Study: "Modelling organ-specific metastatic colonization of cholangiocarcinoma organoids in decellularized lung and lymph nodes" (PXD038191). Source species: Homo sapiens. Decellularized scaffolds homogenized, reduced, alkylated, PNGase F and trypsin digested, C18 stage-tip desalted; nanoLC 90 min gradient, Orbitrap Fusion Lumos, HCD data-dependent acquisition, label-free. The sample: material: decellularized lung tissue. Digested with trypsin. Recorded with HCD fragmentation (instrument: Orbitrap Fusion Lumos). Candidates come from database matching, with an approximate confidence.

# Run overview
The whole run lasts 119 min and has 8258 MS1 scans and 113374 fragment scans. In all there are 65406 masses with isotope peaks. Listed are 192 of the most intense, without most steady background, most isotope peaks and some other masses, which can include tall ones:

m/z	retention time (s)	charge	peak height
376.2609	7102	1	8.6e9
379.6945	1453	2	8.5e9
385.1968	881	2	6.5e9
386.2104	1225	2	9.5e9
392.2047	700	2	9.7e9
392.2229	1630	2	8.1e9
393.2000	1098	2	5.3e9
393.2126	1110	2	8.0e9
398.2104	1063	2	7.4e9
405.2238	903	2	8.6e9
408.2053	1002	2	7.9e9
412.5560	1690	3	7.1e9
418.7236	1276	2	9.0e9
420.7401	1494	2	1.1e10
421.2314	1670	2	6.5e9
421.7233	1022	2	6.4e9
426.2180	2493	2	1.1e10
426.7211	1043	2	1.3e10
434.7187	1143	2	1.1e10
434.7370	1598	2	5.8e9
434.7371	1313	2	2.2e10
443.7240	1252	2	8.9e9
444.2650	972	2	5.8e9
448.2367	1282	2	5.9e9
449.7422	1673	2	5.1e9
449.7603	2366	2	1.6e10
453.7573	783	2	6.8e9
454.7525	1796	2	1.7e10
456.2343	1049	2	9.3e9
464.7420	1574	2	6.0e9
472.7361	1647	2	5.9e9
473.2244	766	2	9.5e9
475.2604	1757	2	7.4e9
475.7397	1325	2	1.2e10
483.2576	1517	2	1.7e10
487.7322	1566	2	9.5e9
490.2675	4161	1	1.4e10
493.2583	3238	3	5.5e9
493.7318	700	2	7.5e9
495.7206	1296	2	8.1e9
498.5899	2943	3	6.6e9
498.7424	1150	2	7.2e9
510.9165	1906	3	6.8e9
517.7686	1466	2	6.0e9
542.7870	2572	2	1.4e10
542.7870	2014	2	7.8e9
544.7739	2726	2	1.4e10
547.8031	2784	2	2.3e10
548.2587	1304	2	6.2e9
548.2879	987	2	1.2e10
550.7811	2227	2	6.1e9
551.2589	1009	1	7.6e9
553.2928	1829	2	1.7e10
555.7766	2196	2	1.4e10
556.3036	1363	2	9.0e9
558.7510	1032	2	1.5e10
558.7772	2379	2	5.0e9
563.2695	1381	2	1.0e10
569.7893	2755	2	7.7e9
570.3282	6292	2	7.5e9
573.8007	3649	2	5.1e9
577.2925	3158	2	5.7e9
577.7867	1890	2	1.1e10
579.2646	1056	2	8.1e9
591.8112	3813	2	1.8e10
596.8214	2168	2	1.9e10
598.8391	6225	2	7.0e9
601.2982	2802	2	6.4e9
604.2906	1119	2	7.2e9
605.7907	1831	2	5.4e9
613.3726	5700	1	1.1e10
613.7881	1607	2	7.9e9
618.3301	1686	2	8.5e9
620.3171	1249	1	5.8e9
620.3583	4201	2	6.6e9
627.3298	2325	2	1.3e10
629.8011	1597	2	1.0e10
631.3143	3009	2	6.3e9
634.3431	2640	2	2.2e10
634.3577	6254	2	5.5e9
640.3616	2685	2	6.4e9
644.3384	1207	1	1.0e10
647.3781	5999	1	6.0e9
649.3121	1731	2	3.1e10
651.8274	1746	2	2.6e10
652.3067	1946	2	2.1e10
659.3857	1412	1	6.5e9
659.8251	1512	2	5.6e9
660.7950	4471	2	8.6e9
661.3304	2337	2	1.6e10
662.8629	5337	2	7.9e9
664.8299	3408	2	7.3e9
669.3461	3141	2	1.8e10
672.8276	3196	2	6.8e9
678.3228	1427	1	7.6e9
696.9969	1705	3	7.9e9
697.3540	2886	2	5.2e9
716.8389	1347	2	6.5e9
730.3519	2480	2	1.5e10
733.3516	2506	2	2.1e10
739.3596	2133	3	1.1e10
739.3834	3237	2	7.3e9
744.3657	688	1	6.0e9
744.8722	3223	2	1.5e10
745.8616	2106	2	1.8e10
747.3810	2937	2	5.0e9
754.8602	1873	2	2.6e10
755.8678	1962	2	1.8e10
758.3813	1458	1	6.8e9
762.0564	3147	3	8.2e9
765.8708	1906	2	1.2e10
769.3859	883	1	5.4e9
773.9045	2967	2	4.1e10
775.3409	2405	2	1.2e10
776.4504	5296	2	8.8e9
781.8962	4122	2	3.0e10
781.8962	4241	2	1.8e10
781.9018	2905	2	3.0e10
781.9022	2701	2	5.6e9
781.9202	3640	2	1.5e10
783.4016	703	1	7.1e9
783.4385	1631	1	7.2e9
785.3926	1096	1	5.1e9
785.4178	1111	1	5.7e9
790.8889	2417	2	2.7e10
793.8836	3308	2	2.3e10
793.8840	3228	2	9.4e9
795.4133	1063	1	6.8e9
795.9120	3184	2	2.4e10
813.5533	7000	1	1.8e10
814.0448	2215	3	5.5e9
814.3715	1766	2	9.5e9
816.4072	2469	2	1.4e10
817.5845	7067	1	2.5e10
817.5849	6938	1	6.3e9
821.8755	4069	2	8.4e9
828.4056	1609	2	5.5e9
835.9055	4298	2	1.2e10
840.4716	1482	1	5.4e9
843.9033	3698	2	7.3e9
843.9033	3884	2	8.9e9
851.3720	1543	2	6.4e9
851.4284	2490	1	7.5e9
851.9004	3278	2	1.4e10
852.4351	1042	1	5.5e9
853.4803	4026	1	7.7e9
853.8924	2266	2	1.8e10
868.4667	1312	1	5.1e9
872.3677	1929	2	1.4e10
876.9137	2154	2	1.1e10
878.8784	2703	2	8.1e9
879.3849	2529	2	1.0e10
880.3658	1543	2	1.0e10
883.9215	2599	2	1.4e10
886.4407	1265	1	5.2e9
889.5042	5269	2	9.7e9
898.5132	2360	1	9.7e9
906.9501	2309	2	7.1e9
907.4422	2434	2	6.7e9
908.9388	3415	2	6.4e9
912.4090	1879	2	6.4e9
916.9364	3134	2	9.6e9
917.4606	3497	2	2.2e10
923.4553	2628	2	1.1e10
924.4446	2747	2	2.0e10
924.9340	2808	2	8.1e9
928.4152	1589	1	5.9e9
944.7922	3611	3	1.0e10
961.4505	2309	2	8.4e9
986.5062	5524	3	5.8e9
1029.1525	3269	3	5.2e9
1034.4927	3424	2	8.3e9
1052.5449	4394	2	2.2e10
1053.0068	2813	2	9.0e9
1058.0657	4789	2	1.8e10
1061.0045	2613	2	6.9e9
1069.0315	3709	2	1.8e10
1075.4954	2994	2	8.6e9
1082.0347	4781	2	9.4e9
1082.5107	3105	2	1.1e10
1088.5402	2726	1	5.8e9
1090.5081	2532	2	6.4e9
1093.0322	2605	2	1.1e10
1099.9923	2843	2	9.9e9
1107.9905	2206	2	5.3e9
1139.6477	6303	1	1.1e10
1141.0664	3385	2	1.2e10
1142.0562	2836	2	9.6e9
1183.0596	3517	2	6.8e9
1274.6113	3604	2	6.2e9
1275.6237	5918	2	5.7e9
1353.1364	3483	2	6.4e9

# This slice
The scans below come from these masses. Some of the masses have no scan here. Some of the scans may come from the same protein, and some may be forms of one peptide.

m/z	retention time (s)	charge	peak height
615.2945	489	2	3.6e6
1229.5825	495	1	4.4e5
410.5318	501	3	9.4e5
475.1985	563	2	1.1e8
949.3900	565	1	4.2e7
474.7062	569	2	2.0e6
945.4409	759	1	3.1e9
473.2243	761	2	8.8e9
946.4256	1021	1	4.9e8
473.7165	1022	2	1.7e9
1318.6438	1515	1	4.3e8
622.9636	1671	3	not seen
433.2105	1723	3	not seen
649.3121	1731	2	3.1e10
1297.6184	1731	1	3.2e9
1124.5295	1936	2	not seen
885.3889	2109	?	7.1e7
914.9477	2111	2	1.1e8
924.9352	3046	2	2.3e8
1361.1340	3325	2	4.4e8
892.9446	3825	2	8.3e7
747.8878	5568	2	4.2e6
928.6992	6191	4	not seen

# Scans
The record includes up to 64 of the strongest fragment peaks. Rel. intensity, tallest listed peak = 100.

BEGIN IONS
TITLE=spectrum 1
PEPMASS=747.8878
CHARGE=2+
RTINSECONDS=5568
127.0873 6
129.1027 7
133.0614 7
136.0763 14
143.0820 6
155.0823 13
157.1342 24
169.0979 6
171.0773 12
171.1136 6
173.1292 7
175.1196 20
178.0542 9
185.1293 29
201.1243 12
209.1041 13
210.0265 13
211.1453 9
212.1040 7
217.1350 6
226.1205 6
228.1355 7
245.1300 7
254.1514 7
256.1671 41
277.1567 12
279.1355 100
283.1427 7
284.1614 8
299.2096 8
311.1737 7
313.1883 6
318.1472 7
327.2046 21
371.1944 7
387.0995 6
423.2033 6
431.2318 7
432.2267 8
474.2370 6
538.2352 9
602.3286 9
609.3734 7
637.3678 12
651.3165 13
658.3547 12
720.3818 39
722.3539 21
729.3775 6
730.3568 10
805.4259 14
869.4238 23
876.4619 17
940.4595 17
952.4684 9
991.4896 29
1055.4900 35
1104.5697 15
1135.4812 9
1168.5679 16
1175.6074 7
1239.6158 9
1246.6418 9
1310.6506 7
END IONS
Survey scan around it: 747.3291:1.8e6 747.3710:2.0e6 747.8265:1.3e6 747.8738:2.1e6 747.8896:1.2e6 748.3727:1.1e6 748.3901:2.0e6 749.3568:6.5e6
Peak labels: b3+ = 256.1671, y9+ = 1055.4900, y9-CH4SO+ = 991.4896, b2+ = 185.1293, a2+ = 157.1342, y7+ = 869.4238, b4+ = 327.2046, y6+ = 722.3539, y1+ = 175.1196, y8-CH4SO+ = 876.4619, y8+ = 940.4595, y10+ = 1168.5679, y10-CH4SO+ = 1104.5697, y7-CH4SO+ = 805.4259, y5+ = 651.3165, y6-CH4SO+ = 658.3547, y11+ = 1239.6158, y12-CH4SO+ = 1246.6418, y4+ = 538.2352, a4+ = 299.2096, y12+ = 1310.6506, internal AALD = 371.1944, y11-CH4SO+ = 1175.6074, y4-CH4SO+ = 474.2370, y3+ = 423.2033
Peptide call: ALAALDAFALN[Deamidated]M[Oxidation]TR
Conf.: 98%
Also possible: none in contention

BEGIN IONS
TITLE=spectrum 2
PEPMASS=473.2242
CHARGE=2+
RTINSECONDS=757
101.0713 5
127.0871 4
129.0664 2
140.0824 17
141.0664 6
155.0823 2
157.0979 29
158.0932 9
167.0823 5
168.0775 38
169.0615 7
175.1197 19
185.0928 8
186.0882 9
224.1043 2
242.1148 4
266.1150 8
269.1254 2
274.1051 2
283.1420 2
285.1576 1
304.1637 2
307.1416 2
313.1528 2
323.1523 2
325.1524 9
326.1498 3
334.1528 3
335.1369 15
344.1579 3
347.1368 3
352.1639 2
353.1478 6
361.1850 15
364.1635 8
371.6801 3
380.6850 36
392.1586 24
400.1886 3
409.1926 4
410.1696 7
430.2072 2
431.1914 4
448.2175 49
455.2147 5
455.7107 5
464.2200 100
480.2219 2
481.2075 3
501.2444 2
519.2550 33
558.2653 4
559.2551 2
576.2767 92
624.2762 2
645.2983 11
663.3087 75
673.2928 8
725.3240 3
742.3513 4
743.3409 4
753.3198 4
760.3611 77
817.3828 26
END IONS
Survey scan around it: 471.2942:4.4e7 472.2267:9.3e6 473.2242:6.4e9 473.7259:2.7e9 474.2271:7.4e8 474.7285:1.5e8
Peak labels: parent-H2O++ = 464.2200, y6+ = 576.2767, y8+ = 760.3611, y7+ = 663.3087, y4+ = 448.2175, b2-H2O+ = 168.0775, y8++ = 380.6850, y5+ = 519.2550, internal PS-CO = 157.0979, y9+ = 817.3828, y1+ = 175.1197, y3+ = 361.1850, y7-H2O+ = 645.2983, a2+ = 158.0932, b2+ = 186.0882, b3-NH3+ = 266.1150, internal PS = 185.0928, b5-NH3+ = 410.1696, b2-NH3+ = 169.0615, b4-NH3+ = 353.1478, a1+ = 101.0713, internal PS-H2O = 167.0823, y4-NH3+ = 431.1914, internal GPS = 242.1148, y8-NH3+ = 743.3409, y8-H2O+ = 742.3513, y6-H2O+ = 558.2653, y9++ = 409.1926, b9-H2O+ = 753.3198, internal GP-CO = 127.0871, y8-H2O++ = 371.6801, y3-NH3+ = 344.1579, b6-NH3+ = 481.2075, y9-H2O++ = 400.1886, y6-NH3+ = 559.2551, internal GPS-H2O = 224.1043, internal GP = 155.0823, internal GA = 129.0664, internal PSGA = 313.1528, y5-H2O+ = 501.2444, b4-H2O+ = 352.1639, y2+ = 304.1637, b8-H2O+ = 624.2762, b3+ = 283.1420, b6-H2O+ = 480.2219, y7-H2O++ = 323.1523, internal SGE = 274.1051, y4-H2O+ = 430.2072
Peptide call: QGPSGASGER
Conf.: 99%
Also possible: none in contention

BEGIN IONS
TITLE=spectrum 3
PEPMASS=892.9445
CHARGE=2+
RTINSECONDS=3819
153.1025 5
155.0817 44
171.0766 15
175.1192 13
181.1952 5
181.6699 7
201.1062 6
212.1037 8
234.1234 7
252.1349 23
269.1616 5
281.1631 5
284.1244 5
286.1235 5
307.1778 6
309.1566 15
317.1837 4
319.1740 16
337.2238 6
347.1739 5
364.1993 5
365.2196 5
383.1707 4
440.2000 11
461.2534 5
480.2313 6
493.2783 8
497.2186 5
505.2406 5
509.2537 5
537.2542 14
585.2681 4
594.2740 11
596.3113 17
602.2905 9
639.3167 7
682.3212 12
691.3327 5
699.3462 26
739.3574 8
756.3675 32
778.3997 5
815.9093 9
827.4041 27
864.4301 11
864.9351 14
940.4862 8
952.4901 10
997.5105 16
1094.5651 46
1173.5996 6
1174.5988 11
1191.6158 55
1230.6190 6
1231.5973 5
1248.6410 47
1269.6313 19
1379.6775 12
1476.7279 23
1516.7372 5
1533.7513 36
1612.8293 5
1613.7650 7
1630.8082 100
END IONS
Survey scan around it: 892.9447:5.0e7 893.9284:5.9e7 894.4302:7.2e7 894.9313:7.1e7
Peak labels: y18+ = 1630.8082, y13+ = 1191.6158, y14+ = 1248.6410, y12+ = 1094.5651, b2+ = 155.0817, y17+ = 1533.7513, y8+ = 756.3675, y9+ = 827.4041, y7+ = 699.3462, y16+ = 1476.7279, b3+ = 252.1349, y13++ = 596.3113, y3+ = 319.1740, y11+ = 997.5105, b4+ = 309.1566, b6+ = 537.2542, y19++ isotope = 864.9351, y1+ = 175.1192, y15+ = 1379.6775, y7-NH3+ = 682.3212, internal PGPMG = 440.2000, y13-NH3+ = 1174.5988, b7+ = 594.2740, y19++ = 864.4301, y18++ = 815.9093, y6+ = 602.2905, y10+ = 940.4862, internal PPGLAG = 493.2783, b3-H2O+ = 234.1234, y18-NH3+ = 1613.7650, y13-H2O+ = 1173.5996, internal PPGPM = 480.2313, y14-H2O+ = 1230.6190, internal PGE = 284.1244, b8+ = 691.3327, y14-NH3+ = 1231.5973, y17-NH3+ = 1516.7372, internal PPGL = 365.2196, y5+ = 505.2406, a6+ = 509.2537, a4+ = 281.1631, internal GPM = 286.1235, y6-NH3+ = 585.2681
Peptide call: GPPGPMGPPGLAGPPGESGR
Conf.: 99%
Also possible: none in contention

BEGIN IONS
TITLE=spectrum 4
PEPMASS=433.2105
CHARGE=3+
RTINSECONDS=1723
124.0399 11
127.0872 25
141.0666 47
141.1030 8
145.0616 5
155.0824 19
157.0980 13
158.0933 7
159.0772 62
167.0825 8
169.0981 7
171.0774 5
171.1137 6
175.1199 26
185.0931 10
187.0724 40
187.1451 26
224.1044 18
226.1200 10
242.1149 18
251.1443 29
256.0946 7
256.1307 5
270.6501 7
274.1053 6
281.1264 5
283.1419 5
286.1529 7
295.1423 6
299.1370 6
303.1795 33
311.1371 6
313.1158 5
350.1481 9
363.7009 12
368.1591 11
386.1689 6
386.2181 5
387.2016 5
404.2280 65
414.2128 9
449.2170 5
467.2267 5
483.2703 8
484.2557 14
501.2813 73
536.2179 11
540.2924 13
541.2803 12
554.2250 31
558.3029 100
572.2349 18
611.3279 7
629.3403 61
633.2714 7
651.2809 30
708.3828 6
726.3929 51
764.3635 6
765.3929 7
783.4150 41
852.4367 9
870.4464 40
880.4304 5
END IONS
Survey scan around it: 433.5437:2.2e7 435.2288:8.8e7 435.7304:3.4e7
Peak labels: y6+ = 558.3029, y5+ = 501.2813, y4+ = 404.2280, a2+ = 159.0772, y7+ = 629.3403, y8+ = 726.3929, y9+ = 783.4150, b2+ = 187.0724, y10+ = 870.4464, y3+ = 303.1795, b7-H2O+ = 554.2250, b8-H2O+ = 651.2809, y5++ = 251.1443, y1+ = 175.1199, internal GP-CO = 127.0872, internal GP = 155.0824, internal SGP-H2O = 224.1044, b7+ = 572.2349, internal SGP = 242.1149, y11++ = 484.2557, internal PS-CO = 157.0980, y6-H2O+ = 540.2924, y8++ = 363.7009, y6-NH3+ = 541.2803, internal PS = 185.0931, internal GPA = 226.1200, y10-H2O+ = 852.4367, internal PS-H2O = 167.0825, y5-H2O+ = 483.2703, internal PA-CO = 141.1030, y7-H2O+ = 611.3279, y1-NH3+ = 158.0933, y6-H2O++ = 270.6501, y3-NH3+ = 286.1529, b3-H2O+ = 256.0946, internal PA = 169.0981, internal GPSG = 299.1370, y8-H2O+ = 708.3828, b3+ = 274.1053, internal GPAG = 283.1419, y4-NH3+ = 387.2016, internal SG = 145.0616, internal GPT = 256.1307, y4-H2O+ = 386.2181, internal PSGPAG = 467.2267, b4-H2O+ = 313.1158
Peptide call: GESGPSGPAGPTGAR
Conf.: 99%
Also possible: none in contention

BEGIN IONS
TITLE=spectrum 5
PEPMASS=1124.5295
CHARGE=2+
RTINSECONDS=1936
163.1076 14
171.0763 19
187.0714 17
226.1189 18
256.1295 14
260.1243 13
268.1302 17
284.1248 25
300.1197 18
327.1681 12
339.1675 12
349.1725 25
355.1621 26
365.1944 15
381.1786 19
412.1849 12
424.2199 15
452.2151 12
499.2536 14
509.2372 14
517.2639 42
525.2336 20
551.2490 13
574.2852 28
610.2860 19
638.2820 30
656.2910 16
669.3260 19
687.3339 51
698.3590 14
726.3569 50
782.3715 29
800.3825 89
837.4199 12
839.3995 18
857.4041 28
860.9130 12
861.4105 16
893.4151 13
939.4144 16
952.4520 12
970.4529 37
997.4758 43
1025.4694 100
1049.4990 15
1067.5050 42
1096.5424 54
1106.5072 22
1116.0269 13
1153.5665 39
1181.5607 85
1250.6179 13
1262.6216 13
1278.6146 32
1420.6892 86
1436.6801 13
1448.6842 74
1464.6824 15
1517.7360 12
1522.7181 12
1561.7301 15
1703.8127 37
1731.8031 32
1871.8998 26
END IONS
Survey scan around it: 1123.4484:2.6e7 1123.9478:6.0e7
Peak labels: no ion series assigned
Peptide call: unassigned

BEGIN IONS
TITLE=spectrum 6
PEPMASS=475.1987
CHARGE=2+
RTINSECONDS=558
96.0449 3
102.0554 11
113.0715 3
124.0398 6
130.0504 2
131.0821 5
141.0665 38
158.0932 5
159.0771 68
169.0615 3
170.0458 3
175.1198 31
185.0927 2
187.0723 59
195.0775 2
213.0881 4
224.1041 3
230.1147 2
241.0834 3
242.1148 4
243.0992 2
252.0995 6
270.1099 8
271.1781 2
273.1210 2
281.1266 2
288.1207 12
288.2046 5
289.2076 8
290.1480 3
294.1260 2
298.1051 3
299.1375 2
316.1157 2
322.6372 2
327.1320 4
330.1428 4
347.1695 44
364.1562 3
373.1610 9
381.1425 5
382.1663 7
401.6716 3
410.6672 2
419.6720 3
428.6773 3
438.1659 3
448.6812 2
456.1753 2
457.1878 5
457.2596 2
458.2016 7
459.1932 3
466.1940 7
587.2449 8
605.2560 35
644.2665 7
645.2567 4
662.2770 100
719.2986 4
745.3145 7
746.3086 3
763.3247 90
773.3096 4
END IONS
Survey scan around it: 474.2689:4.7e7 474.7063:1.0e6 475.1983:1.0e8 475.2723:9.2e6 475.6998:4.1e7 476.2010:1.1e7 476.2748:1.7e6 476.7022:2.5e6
Peak labels: y6+ = 662.2770, y7+ = 763.3247, a2+ = 159.0771, b2+ = 187.0723, y3+ = 347.1695, y5+ = 605.2560, y1+ = 175.1198, b3+ = 288.1207, E immonium = 102.0554, y7-H2O++ = 373.1610, b3-H2O+ = 270.1099, y5-H2O+ = 587.2449, parent-H2O++ = 466.1940, y4-H2O+ = 458.2016, y7++ = 382.1663, y7-H2O+ = 745.3145, y6-H2O+ = 644.2665, y1-NH3+ = 158.0932, b4-H2O+ = 327.1320, y3-NH3+ = 330.1428, y6-NH3+ = 645.2567, y2+ = 290.1480, b2-H2O+ = 169.0615, internal GEQ[Deamidated]-H2O = 298.1051, y6-H2O++ = 322.6372, b5-H2O+ = 456.1753, internal GEQ[Deamidated] = 316.1157, y5-H2O++ = 294.1260, y2-NH3+ = 273.1210
Peptide call: GETGEQ[Deamidated]GDR
Conf.: 99%
Also possible: none in contention

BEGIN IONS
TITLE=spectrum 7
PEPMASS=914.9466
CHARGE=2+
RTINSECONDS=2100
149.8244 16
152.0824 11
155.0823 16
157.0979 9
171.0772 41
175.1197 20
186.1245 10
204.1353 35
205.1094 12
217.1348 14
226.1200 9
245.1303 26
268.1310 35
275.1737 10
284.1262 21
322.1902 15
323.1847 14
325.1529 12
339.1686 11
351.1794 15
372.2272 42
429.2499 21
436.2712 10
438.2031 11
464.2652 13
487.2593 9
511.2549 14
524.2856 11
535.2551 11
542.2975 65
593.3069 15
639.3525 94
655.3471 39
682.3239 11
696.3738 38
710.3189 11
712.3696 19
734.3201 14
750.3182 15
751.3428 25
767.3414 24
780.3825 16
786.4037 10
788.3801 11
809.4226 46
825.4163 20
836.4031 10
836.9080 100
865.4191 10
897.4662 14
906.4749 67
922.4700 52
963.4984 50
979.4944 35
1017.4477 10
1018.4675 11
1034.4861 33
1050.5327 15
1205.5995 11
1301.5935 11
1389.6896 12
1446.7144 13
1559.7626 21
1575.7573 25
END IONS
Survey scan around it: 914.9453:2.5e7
Peak labels: y19++ = 836.9080, y7+ = 639.3525, y10+ = 906.4749, y6+ = 542.2975, y11+ = 963.4984, y9+ = 809.4226, y4+ = 372.2272, internal GP[Oxidation] = 171.0772, y8+ = 696.3738, internal P[Oxidation]GP = 268.1310, y2+ = 204.1353, y5+ = 429.2499, y18+ = 1559.7626, internal GP[Oxidation]P[Oxidation] = 284.1262, y18++ = 780.3825, internal GP = 155.0823, y17+ = 1446.7144, y16+ = 1389.6896, internal GPP[Oxidation]G = 325.1529, internal AGPP[Oxidation] = 339.1686, y14+ = 1205.5995, internal P[Oxidation]GPP[Oxidation]G = 438.2031, internal PP[Oxidation]GPP[Oxidation]G = 535.2551, y3+ = 275.1737, y20++ = 865.4191, y2-H2O+ = 186.1245, b2+ = 157.0979, internal AGP = 226.1200
Peptide call: VGP[Oxidation]P[Oxidation]GPSGNAGPP[Oxidation]GPP[Oxidation]GPAGK
Conf.: 60%
Also possible: VGP[Oxidation]P[Oxidation]GPSGNAGPPGP[Oxidation]P[Oxidation]GPAGK (prob. 10%)

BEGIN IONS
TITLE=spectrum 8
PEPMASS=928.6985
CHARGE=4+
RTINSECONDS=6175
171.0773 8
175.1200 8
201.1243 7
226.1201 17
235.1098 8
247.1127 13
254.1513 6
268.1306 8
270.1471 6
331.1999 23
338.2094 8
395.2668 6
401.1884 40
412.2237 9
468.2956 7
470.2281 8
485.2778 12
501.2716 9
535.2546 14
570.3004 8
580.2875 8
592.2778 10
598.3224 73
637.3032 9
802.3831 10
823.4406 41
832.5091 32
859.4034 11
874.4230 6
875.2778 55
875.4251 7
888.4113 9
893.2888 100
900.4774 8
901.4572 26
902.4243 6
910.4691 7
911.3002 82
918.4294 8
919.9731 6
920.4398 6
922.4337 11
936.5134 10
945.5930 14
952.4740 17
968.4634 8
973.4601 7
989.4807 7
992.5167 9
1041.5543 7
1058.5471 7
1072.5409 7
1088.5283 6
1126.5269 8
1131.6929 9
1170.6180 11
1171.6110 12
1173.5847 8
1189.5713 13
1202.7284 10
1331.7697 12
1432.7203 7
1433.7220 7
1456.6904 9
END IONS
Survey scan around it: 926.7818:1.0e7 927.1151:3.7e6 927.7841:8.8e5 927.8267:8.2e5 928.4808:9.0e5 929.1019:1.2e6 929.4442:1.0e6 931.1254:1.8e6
Peak labels: y5+ = 598.3224, y7+ = 823.4406, internal AGP = 226.1201, internal PP[Oxidation]GP[Oxidation]PG = 535.2546, b14+ = 1189.5713, b11+ = 922.4337, y10+ = 1170.6180, y8+ = 936.5134, y7++ = 412.2237, y4+ = 501.2716, b8-H2O+ = 637.3032, b17+ = 1456.6904, internal GPP[Oxidation] = 268.1306, b7-H2O+ = 580.2875, y12+ isotope = 1433.7220, y12+ = 1432.7203, internal GPV = 254.1513
Peptide call: TGDAGPVGPP[Oxidation]GP[Oxidation]PGP[Oxidation]PGPP[Oxidation]GPPSAGFDFSFLPQPPQEK
Conf.: 10%
Also possible: TGDAGPVGPP[Oxidation]GPP[Oxidation]GP[Oxidation]PGPPGP[Oxidation]PSAGFDFSFLPQPPQEK (prob. 10%); TGDAGPVGPP[Oxidation]GP[Oxidation]PGPP[Oxidation]GPPGP[Oxidation]PSAGFDFSFLPQPPQEK (prob. 10%)

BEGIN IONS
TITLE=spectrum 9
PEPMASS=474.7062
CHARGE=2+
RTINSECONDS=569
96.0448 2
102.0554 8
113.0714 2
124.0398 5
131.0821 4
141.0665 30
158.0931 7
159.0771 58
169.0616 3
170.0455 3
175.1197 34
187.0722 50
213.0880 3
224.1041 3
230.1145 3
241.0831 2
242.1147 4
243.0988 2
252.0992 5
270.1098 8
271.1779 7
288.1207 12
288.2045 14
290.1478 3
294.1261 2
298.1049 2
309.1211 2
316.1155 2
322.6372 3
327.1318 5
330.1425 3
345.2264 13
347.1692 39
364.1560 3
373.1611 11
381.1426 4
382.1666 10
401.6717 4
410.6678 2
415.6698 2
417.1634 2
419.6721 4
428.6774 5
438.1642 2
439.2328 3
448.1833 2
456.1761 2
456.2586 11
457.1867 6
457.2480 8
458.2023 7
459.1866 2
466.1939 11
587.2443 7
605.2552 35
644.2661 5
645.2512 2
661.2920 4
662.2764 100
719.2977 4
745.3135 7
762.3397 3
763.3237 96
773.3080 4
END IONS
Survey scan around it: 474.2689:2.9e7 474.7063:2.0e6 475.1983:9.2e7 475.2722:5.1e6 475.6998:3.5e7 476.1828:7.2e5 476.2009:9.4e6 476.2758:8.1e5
Relative to scan 6, the neutral mass is about 0.98 Da lighter. The peaks in common include that scan's b2+, b3+, y1+, y2+ and y3+. Moved by the same mass: scan 6's y6+ to 661.2920, y7+ to 762.3397.
Peak labels: a2+ = 159.0771, b2+ = 187.0722, y3+ = 347.1692, y1+ = 175.1197, b3+ = 288.1207, parent-NH3++ = 466.1939, y7-NH3++ = 373.1611, E immonium = 102.0554, b3-H2O+ = 270.1098, y7-NH3+ = 745.3135, y5-NH3+ = 587.2443, y4-NH3+ = 458.2023, y1-NH3+ = 158.0931, y6-NH3+ = 644.2661, b4-H2O+ = 327.1318, y6+ = 661.2920, y3-NH3+ = 330.1425, y7+ = 762.3397, y2+ = 290.1478, b2-H2O+ = 169.0616, y6-NH3++ = 322.6372, b5-H2O+ = 456.1761, y5-NH3++ = 294.1261, internal ETGE = 417.1634
Peptide call: GETGEQGDR
Conf.: 98%
Also possible: none in contention

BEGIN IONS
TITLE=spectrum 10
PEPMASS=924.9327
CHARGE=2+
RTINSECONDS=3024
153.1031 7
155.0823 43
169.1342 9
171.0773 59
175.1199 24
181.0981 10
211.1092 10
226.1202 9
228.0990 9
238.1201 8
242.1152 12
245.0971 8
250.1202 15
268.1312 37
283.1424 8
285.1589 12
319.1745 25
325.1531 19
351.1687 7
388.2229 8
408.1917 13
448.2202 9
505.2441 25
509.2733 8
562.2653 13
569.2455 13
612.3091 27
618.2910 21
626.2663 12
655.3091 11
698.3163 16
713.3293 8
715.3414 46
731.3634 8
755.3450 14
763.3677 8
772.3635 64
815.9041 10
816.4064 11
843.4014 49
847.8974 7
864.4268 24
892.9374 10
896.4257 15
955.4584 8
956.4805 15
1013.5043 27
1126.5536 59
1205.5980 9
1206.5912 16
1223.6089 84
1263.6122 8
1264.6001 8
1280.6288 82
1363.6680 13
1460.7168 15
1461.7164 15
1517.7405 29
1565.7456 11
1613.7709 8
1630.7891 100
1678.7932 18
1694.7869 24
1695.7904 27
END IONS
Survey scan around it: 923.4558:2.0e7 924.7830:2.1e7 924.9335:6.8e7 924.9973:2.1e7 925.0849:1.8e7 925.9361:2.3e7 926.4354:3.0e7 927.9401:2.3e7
Peak labels: y18-CH4SO+ = 1630.7891, y13+ = 1223.6089, y14+ = 1280.6288, y8+ = 772.3635, internal P[Oxidation]G = 171.0773, y12+ = 1126.5536, y9+ = 843.4014, y7+ = 715.3414, b2+ = 155.0823, b3+ = 268.1312, y17-CH4SO+ = 1517.7405, y13++ = 612.3091, y18+ isotope = 1695.7904, y11+ = 1013.5043, y5+ = 505.2441, y3+ = 319.1745, y1+ = 175.1199, y19-CH4SO++ = 864.4268, y18+ = 1694.7869, y6+ = 618.2910, b4+ = 325.1531, y7-NH3+ = 698.3163, y13-NH3+ = 1206.5912, y19++ = 896.4257, y16-CH4SO+ isotope = 1461.7164, y16-CH4SO+ = 1460.7168, y10+ = 956.4805, b3-H2O+ = 250.1202, y8-NH3+ = 755.3450, b7-CH4SO+ = 562.2653, b6+ = 569.2455, y15-CH4SO+ = 1363.6680, b7+ = 626.2663, y18-CH4SO++ isotope = 816.4064, parent-CH4SO++ = 892.9374, y18-CH4SO++ = 815.9041, internal PP[Oxidation] = 211.1092, y4+ = 448.2202, internal AGP = 226.1202, y13-H2O+ = 1205.5980, y14-NH3+ = 1263.6122, internal PM[Oxidation] = 245.0971, internal PP[Oxidation]GLAG = 509.2733, y18++ = 847.8974
Peptide call: GPP[Oxidation]GPM[Oxidation]GPP[Oxidation]GLAGPP[Oxidation]GESGR
Conf.: 50%
Also possible: GPP[Oxidation]GP[Oxidation]MGPP[Oxidation]GLAGPP[Oxidation]GESGR (prob. 25%)

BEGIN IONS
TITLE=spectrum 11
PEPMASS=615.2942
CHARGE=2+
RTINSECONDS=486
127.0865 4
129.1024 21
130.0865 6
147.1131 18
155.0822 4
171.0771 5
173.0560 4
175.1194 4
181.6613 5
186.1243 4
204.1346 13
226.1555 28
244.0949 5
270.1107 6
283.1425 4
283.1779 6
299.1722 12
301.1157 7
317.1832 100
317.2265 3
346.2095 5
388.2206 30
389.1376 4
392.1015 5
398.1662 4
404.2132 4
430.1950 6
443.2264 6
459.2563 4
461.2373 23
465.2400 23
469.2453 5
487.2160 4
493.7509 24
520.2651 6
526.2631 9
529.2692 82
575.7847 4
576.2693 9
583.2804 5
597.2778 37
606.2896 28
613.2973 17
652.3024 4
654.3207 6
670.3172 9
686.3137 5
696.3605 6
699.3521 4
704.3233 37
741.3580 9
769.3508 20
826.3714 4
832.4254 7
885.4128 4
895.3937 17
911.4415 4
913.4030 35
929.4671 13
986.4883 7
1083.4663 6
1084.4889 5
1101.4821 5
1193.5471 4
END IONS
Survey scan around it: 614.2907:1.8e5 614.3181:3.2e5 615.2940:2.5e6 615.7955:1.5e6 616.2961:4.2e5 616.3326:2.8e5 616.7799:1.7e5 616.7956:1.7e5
Peak labels: y3+ = 317.1832, y12++ = 529.2692, y8+ = 704.3233, b11+ = 913.4030, internal PK = 226.1555, parent-H2O++ = 606.2896, y11++ = 493.7509, y10++ = 465.2400, y5+ = 461.2373, y1-H2O+ = 129.1024, b9+ = 769.3508, y1+ = 147.1131, b11-H2O+ = 895.3937, y2+ = 204.1346, y10+ = 929.4671, y3-H2O+ = 299.1722, a9+ = 741.3580, y6+ = 576.2693, b6+ = 526.2631, b4+ = 301.1157, y11+ = 986.4883, y9+ = 832.4254, internal GPK = 283.1779, y1-NH3+ = 130.0865, y5-H2O+ = 443.2264, b13+ = 1083.4663, y12-H2O++ = 520.2651, b8+ = 654.3207, internal PKGAD = 469.2453, y8-H2O+ = 686.3137, b7+ = 583.2804, b3+ = 244.0949, internal P[Oxidation]G = 171.0771, y4+ = 404.2132, internal GP-CO = 127.0865, y2-H2O+ = 186.1243, b7-H2O++ = 283.1425, b2+ = 173.0560, b10+ = 826.3714, b5+ = 398.1662, a11+ = 885.4128, internal GP = 155.0822
Peptide call: GDAGPKGADGSP[Oxidation]GK
Conf.: 90%
Also possible: none in contention

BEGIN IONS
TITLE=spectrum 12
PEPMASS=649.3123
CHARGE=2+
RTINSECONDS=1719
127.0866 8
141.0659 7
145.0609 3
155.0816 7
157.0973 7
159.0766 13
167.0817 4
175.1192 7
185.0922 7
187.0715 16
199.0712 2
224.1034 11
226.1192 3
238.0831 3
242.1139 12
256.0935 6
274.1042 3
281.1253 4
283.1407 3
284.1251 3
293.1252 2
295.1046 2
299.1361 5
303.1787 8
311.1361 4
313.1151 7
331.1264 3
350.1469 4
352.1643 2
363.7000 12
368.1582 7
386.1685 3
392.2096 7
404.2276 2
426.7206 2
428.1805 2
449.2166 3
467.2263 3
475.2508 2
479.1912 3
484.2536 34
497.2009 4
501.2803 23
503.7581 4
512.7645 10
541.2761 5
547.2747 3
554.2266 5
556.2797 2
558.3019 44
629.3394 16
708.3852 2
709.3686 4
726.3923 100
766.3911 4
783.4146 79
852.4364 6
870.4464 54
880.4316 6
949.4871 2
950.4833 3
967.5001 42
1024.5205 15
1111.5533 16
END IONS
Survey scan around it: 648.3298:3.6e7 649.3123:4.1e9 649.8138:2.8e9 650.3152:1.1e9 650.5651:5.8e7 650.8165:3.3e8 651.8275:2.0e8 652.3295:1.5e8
The same neutral mass as scan 4, in a different charge state and at about the same time. Shared peaks include scan 4's y5+, y6+, y7+, y8+, y8++, y9+, y10+ and y11++.
Peak labels: y8+ = 726.3923, y9+ = 783.4146, y10+ = 870.4464, y6+ = 558.3019, y11+ = 967.5001, y11++ = 484.2536, y5+ = 501.2803, y7+ = 629.3394, y13+ = 1111.5533, b2+ = 187.0715, y12+ = 1024.5205, a2+ = 159.0766, y8++ = 363.7000, internal SGP = 242.1139, internal SGP-H2O = 224.1034, y12++ = 512.7645, internal GP-CO = 127.0866, y3+ = 303.1787, internal PS = 185.0922, internal PS-CO = 157.0973, y1+ = 175.1192, b4-H2O+ = 313.1151, y9++ = 392.2096, internal GP = 155.0816, b3-H2O+ = 256.0935, y10-H2O+ = 852.4364, y6-NH3+ = 541.2761, b7-H2O+ = 554.2266, internal GPSG = 299.1361, y9-NH3+ = 766.3911, y8-NH3+ = 709.3686, b6-H2O+ = 497.2009, internal PS-H2O = 167.0817, y12-H2O++ = 503.7581, b3+ = 274.1042, internal SG = 145.0609, internal PSGPAG = 467.2263, b4+ = 331.1264, internal GPA = 226.1192, internal GPAG = 283.1407, y13-H2O++ = 547.2747, y11-H2O++ = 475.2508, y11-H2O+ = 949.4871, y10-H2O++ = 426.7206, y4+ = 404.2276, y8-H2O+ = 708.3852, b5+ = 428.1805, y13++ = 556.2797
Peptide call: GESGPSGPAGPTGAR
Conf.: 99%
Also possible: none in contention

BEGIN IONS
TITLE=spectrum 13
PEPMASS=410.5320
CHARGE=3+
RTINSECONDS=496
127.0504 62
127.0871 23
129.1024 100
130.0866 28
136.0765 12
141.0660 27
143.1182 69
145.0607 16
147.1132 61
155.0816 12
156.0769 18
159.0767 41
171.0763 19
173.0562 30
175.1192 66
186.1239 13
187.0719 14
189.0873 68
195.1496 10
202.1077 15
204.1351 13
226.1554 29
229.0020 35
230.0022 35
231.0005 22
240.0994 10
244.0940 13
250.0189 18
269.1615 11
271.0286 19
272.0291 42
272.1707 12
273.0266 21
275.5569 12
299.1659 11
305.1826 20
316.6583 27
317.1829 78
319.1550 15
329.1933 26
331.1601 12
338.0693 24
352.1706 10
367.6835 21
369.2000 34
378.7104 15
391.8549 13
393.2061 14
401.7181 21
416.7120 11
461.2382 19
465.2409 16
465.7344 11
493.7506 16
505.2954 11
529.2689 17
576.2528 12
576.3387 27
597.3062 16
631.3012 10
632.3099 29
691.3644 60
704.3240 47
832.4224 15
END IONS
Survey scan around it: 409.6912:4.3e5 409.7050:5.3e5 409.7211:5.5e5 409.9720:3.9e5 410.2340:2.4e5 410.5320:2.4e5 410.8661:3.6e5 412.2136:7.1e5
The same neutral mass as scan 11, at another charge and at about the same time. Shared peaks include that scan's y2+, y3+, y5+, y8+, y9+, y10++, y11++ and y12++.
Peak labels: y1-H2O+ = 129.1024, y3+ = 317.1829, y1+ = 147.1132, y8+ = 704.3240, b2+ = 173.0562, y1-NH3+ = 130.0866, y5+ = 461.2382, y12++ = 529.2689, y10++ = 465.2409, y11++ = 493.7506, a2+ = 145.0607, b8-NH3++ = 319.1550, y9+ = 832.4224, y2+ = 204.1351, b3+ = 244.0940, y2-H2O+ = 186.1239, y9++ = 416.7120
Peptide call: GDAGPKGADGSP[Oxidation]GK
Conf.: 90%
Also possible: none in contention

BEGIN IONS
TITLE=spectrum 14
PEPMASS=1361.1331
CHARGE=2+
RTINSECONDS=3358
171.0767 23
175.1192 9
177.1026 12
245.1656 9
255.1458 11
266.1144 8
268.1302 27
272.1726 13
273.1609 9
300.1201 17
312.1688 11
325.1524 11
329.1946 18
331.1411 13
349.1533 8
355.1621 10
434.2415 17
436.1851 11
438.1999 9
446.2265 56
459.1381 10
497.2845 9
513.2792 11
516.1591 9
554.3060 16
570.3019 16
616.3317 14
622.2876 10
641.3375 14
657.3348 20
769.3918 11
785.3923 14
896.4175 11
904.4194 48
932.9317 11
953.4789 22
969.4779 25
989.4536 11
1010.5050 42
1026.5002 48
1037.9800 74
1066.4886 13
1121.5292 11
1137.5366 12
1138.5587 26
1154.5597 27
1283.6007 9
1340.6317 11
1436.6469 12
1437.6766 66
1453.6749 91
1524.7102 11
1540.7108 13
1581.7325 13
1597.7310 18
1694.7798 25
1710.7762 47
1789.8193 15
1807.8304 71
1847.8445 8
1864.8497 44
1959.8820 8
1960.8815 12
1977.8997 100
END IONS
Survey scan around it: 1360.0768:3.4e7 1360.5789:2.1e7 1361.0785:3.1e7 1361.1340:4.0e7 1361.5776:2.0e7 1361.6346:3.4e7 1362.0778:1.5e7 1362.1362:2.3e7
Peak labels: y22+ = 1977.8997, y16+ = 1453.6749, y23++ = 1037.9800, y20+ = 1807.8304, y12+ = 1026.5002, y20++ = 904.4194, y19+ = 1710.7762, y21+ = 1864.8497, internal GPP[Oxidation] = 268.1302, y13+ = 1154.5597, y11+ = 969.4779, internal P[Oxidation]G = 171.0767, y7+ = 657.3348, y3+ = 329.1946, y18+ = 1597.7310, internal P[Oxidation]GE = 300.1201, y6+ = 570.3019, y20-H2O+ = 1789.8193, y9+ = 785.3923, y2+ = 272.1726, y17+ = 1540.7108, b4-H2O+ = 331.1411, y24++ = 1066.4886, y13-NH3+ = 1137.5366, y22-NH3+ = 1960.8815, a2+ = 177.1026, y16-NH3+ = 1436.6469, y5+ = 513.2792, y2-NH3+ = 255.1458, internal GPP[Oxidation]G = 325.1524, y3-NH3+ = 312.1688, y22++ = 989.4536, y21++ = 932.9317, y15+ = 1340.6317, internal PP[Oxidation]GS = 355.1621, y1+ = 175.1192, internal P[Oxidation]GPP[Oxidation]G = 438.1999, y14+ = 1283.6007, y22-H2O+ = 1959.8820, b4+ = 349.1533
Peptide call: GFSGLQGPP[Oxidation]GPP[Oxidation]GSP[Oxidation]GEQGPSGASGP[Oxidation]AGPR
Conf.: 60%
Also possible: GFSGLQGPP[Oxidation]GPP[Oxidation]GSP[Oxidation]GEQGP[Oxidation]SGASGPAGPR (prob. 10%)

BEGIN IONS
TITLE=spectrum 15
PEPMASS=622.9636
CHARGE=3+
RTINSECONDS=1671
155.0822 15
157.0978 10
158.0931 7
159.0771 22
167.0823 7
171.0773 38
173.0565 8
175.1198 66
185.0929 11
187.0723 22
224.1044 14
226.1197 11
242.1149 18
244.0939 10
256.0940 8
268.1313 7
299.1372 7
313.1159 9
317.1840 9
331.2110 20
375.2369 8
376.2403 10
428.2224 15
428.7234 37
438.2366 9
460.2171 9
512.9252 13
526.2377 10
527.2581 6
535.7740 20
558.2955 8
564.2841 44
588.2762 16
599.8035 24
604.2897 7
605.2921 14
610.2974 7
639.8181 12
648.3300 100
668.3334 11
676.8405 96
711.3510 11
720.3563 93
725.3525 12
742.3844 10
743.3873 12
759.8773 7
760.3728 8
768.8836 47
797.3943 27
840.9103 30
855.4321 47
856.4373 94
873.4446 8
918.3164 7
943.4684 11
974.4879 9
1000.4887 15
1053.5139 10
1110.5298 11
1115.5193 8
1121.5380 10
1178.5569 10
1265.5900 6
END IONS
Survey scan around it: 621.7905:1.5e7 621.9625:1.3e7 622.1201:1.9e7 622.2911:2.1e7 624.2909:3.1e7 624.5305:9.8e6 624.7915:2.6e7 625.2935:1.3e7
Relative to scan 12, this peptide measures about 569.26 Da heavier. Shared peaks include that scan's b2+ and y1+. Shifted by that mass, divided by the ion's charge: that scan's y8++ to 648.3300 (y14++ here), y9++ to 676.8405 (y15++ here), y11++ to 768.8836 (y17++ here), y12++ to 797.3943 (y18++ here), y13++ to 840.9103 (y19++ here).
Peak labels: y14++ = 648.3300, y15++ = 676.8405, y16++ = 720.3563, y1+ = 175.1198, y17++ = 768.8836, y12++ = 564.2841, internal P[Oxidation]G = 171.0773, y19++ = 840.9103, y18++ = 797.3943, y13++ = 599.8035, a2+ = 159.0771, b2+ = 187.0723, y11++ = 535.7740, internal SGP = 242.1149, y6+ = 588.2762, internal GP = 155.0822, internal SGP-H2O = 224.1044, y14-NH3++ = 639.8181, y12-NH3+ = 1110.5298, y15-NH3++ = 668.3334, y16-H2O++ = 711.3510, internal PS = 185.0929, internal GPA = 226.1197, internal PS-CO = 157.0978, y11-NH3+ = 1053.5139, b4-H2O+ = 313.1159, y4+ = 460.2171, b3-H2O+ = 256.0940, internal GD = 173.0565, y17-NH3++ = 760.3728, internal GPSG = 299.1372, y17-H2O++ = 759.8773, y1-NH3+ = 158.0931, internal PS-H2O = 167.0823, y11-NH3++ = 527.2581
Peptide call: GESGPSGPAGPTGARGAP[Oxidation]GDR
Conf.: 70%
Also possible: none in contention

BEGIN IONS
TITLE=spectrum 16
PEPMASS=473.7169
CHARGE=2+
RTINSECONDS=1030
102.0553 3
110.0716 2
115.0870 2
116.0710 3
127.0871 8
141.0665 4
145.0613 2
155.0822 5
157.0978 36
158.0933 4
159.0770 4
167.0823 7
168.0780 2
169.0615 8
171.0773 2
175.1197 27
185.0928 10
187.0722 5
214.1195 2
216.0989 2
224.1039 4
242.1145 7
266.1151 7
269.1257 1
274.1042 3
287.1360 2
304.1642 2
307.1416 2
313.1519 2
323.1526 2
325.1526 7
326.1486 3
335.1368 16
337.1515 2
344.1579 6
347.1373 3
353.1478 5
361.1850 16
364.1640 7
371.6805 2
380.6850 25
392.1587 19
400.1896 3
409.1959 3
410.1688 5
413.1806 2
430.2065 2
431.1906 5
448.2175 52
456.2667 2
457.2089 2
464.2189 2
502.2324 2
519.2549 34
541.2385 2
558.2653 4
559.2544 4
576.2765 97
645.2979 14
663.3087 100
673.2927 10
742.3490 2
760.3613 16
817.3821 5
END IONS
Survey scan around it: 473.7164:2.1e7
Relative to scan 2, this peptide measures about 0.99 Da heavier. Shared peaks include that scan's y4+, y5+, y6+, y7+, y8+, y8++, y9+ and y9++. Shifted by that mass: that scan's b2+ to 187.0722.
Peak labels: y7+ = 663.3087, y6+ = 576.2765, y4+ = 448.2175, internal PS-CO = 157.0978, y5+ = 519.2549, y1+ = 175.1197, y8++ = 380.6850, y3+ = 361.1850, y8+ = 760.3613, y7-H2O+ = 645.2979, internal PS = 185.0928, internal GP-CO = 127.0871, b2-H2O+ = 169.0615, internal GPS = 242.1145, internal PS-H2O = 167.0823, b3-H2O+ = 266.1151, y3-NH3+ = 344.1579, y4-NH3+ = 431.1906, b2+ = 187.0722, y9+ = 817.3821, b4-H2O+ = 353.1478, b5-H2O+ = 410.1688, internal GP = 155.0822, y1-NH3+ = 158.0933, y6-H2O+ = 558.2653, a2+ = 159.0770, internal GPS-H2O = 224.1039, y6-NH3+ = 559.2544, a1+ = 102.0553, internal SGE = 274.1042, y9-H2O++ = 400.1896, y9++ = 409.1959, y7-H2O++ = 323.1526, y2+ = 304.1642, y8-H2O+ = 742.3490, y4-H2O+ = 430.2065, y2-NH3+ = 287.1360, y8-H2O++ = 371.6805, internal SG = 145.0613, internal SGA = 216.0989, internal PSGASG = 457.2089, internal PSGA = 313.1519, y5-NH3+ = 502.2324
Peptide call: Q[Deamidated]GPSGASGER
Conf.: 99%
Also possible: none in contention

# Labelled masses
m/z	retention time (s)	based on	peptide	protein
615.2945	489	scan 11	GDAGPKGADGSP[Oxidation]GK	COL1A1
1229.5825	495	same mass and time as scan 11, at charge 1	GDAGPKGADGSP[Oxidation]GK	COL1A1
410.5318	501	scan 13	GDAGPKGADGSP[Oxidation]GK	COL1A1
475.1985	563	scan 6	GETGEQ[Deamidated]GDR	COL1A1
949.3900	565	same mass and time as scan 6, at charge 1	GETGEQ[Deamidated]GDR	COL1A1
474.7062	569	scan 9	GETGEQGDR	COL1A1
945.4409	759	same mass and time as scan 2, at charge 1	QGPSGASGER	COL1A1
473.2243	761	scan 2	QGPSGASGER	COL1A1
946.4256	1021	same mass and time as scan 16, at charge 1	Q[Deamidated]GPSGASGER	COL1A1
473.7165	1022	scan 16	Q[Deamidated]GPSGASGER	COL1A1
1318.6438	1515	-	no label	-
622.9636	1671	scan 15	GESGPSGPAGPTGARGAP[Oxidation]GDR (uncertain)	COL1A1, if the peptide is right
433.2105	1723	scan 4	GESGPSGPAGPTGAR	COL1A1
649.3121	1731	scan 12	GESGPSGPAGPTGAR	COL1A1
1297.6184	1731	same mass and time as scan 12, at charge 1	GESGPSGPAGPTGAR	COL1A1
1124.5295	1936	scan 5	no label	-
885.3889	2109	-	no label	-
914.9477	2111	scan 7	VGP[Oxidation]P[Oxidation]GPSGNAGPP[Oxidation]GPP[Oxidation]GPAGK (uncertain)	COL1A1, if the peptide is right
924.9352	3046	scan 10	GPP[Oxidation]GPM[Oxidation]GPP[Oxidation]GLAGPP[Oxidation]GESGR (only a guess)	COL1A1, if the peptide is right
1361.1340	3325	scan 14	GFSGLQGPP[Oxidation]GPP[Oxidation]GSP[Oxidation]GEQGPSGASGP[Oxidation]AGPR (uncertain)	COL1A1, if the peptide is right
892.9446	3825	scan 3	GPPGPMGPPGLAGPPGESGR	COL1A1
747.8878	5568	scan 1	ALAALDAFALN[Deamidated]M[Oxidation]TR	CHST7
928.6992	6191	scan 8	TGDAGPVGPP[Oxidation]GP[Oxidation]PGP[Oxidation]PGPP[Oxidation]GPPSAGFDFSFLPQPPQEK (only a guess)	COL1A1, if the peptide is right

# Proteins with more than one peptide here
- Scans 2, 3, 4, 6, 9, 11, 12, 13 and 16: 5 peptides of Collagen alpha-1(I) chain (COL1A1, P02452). These scans cover residues 746-759, 782-796, 985-1014 and 1097-1105 of its 1464 residues. Scans 7, 8, 10, 14 and 15 may belong here too.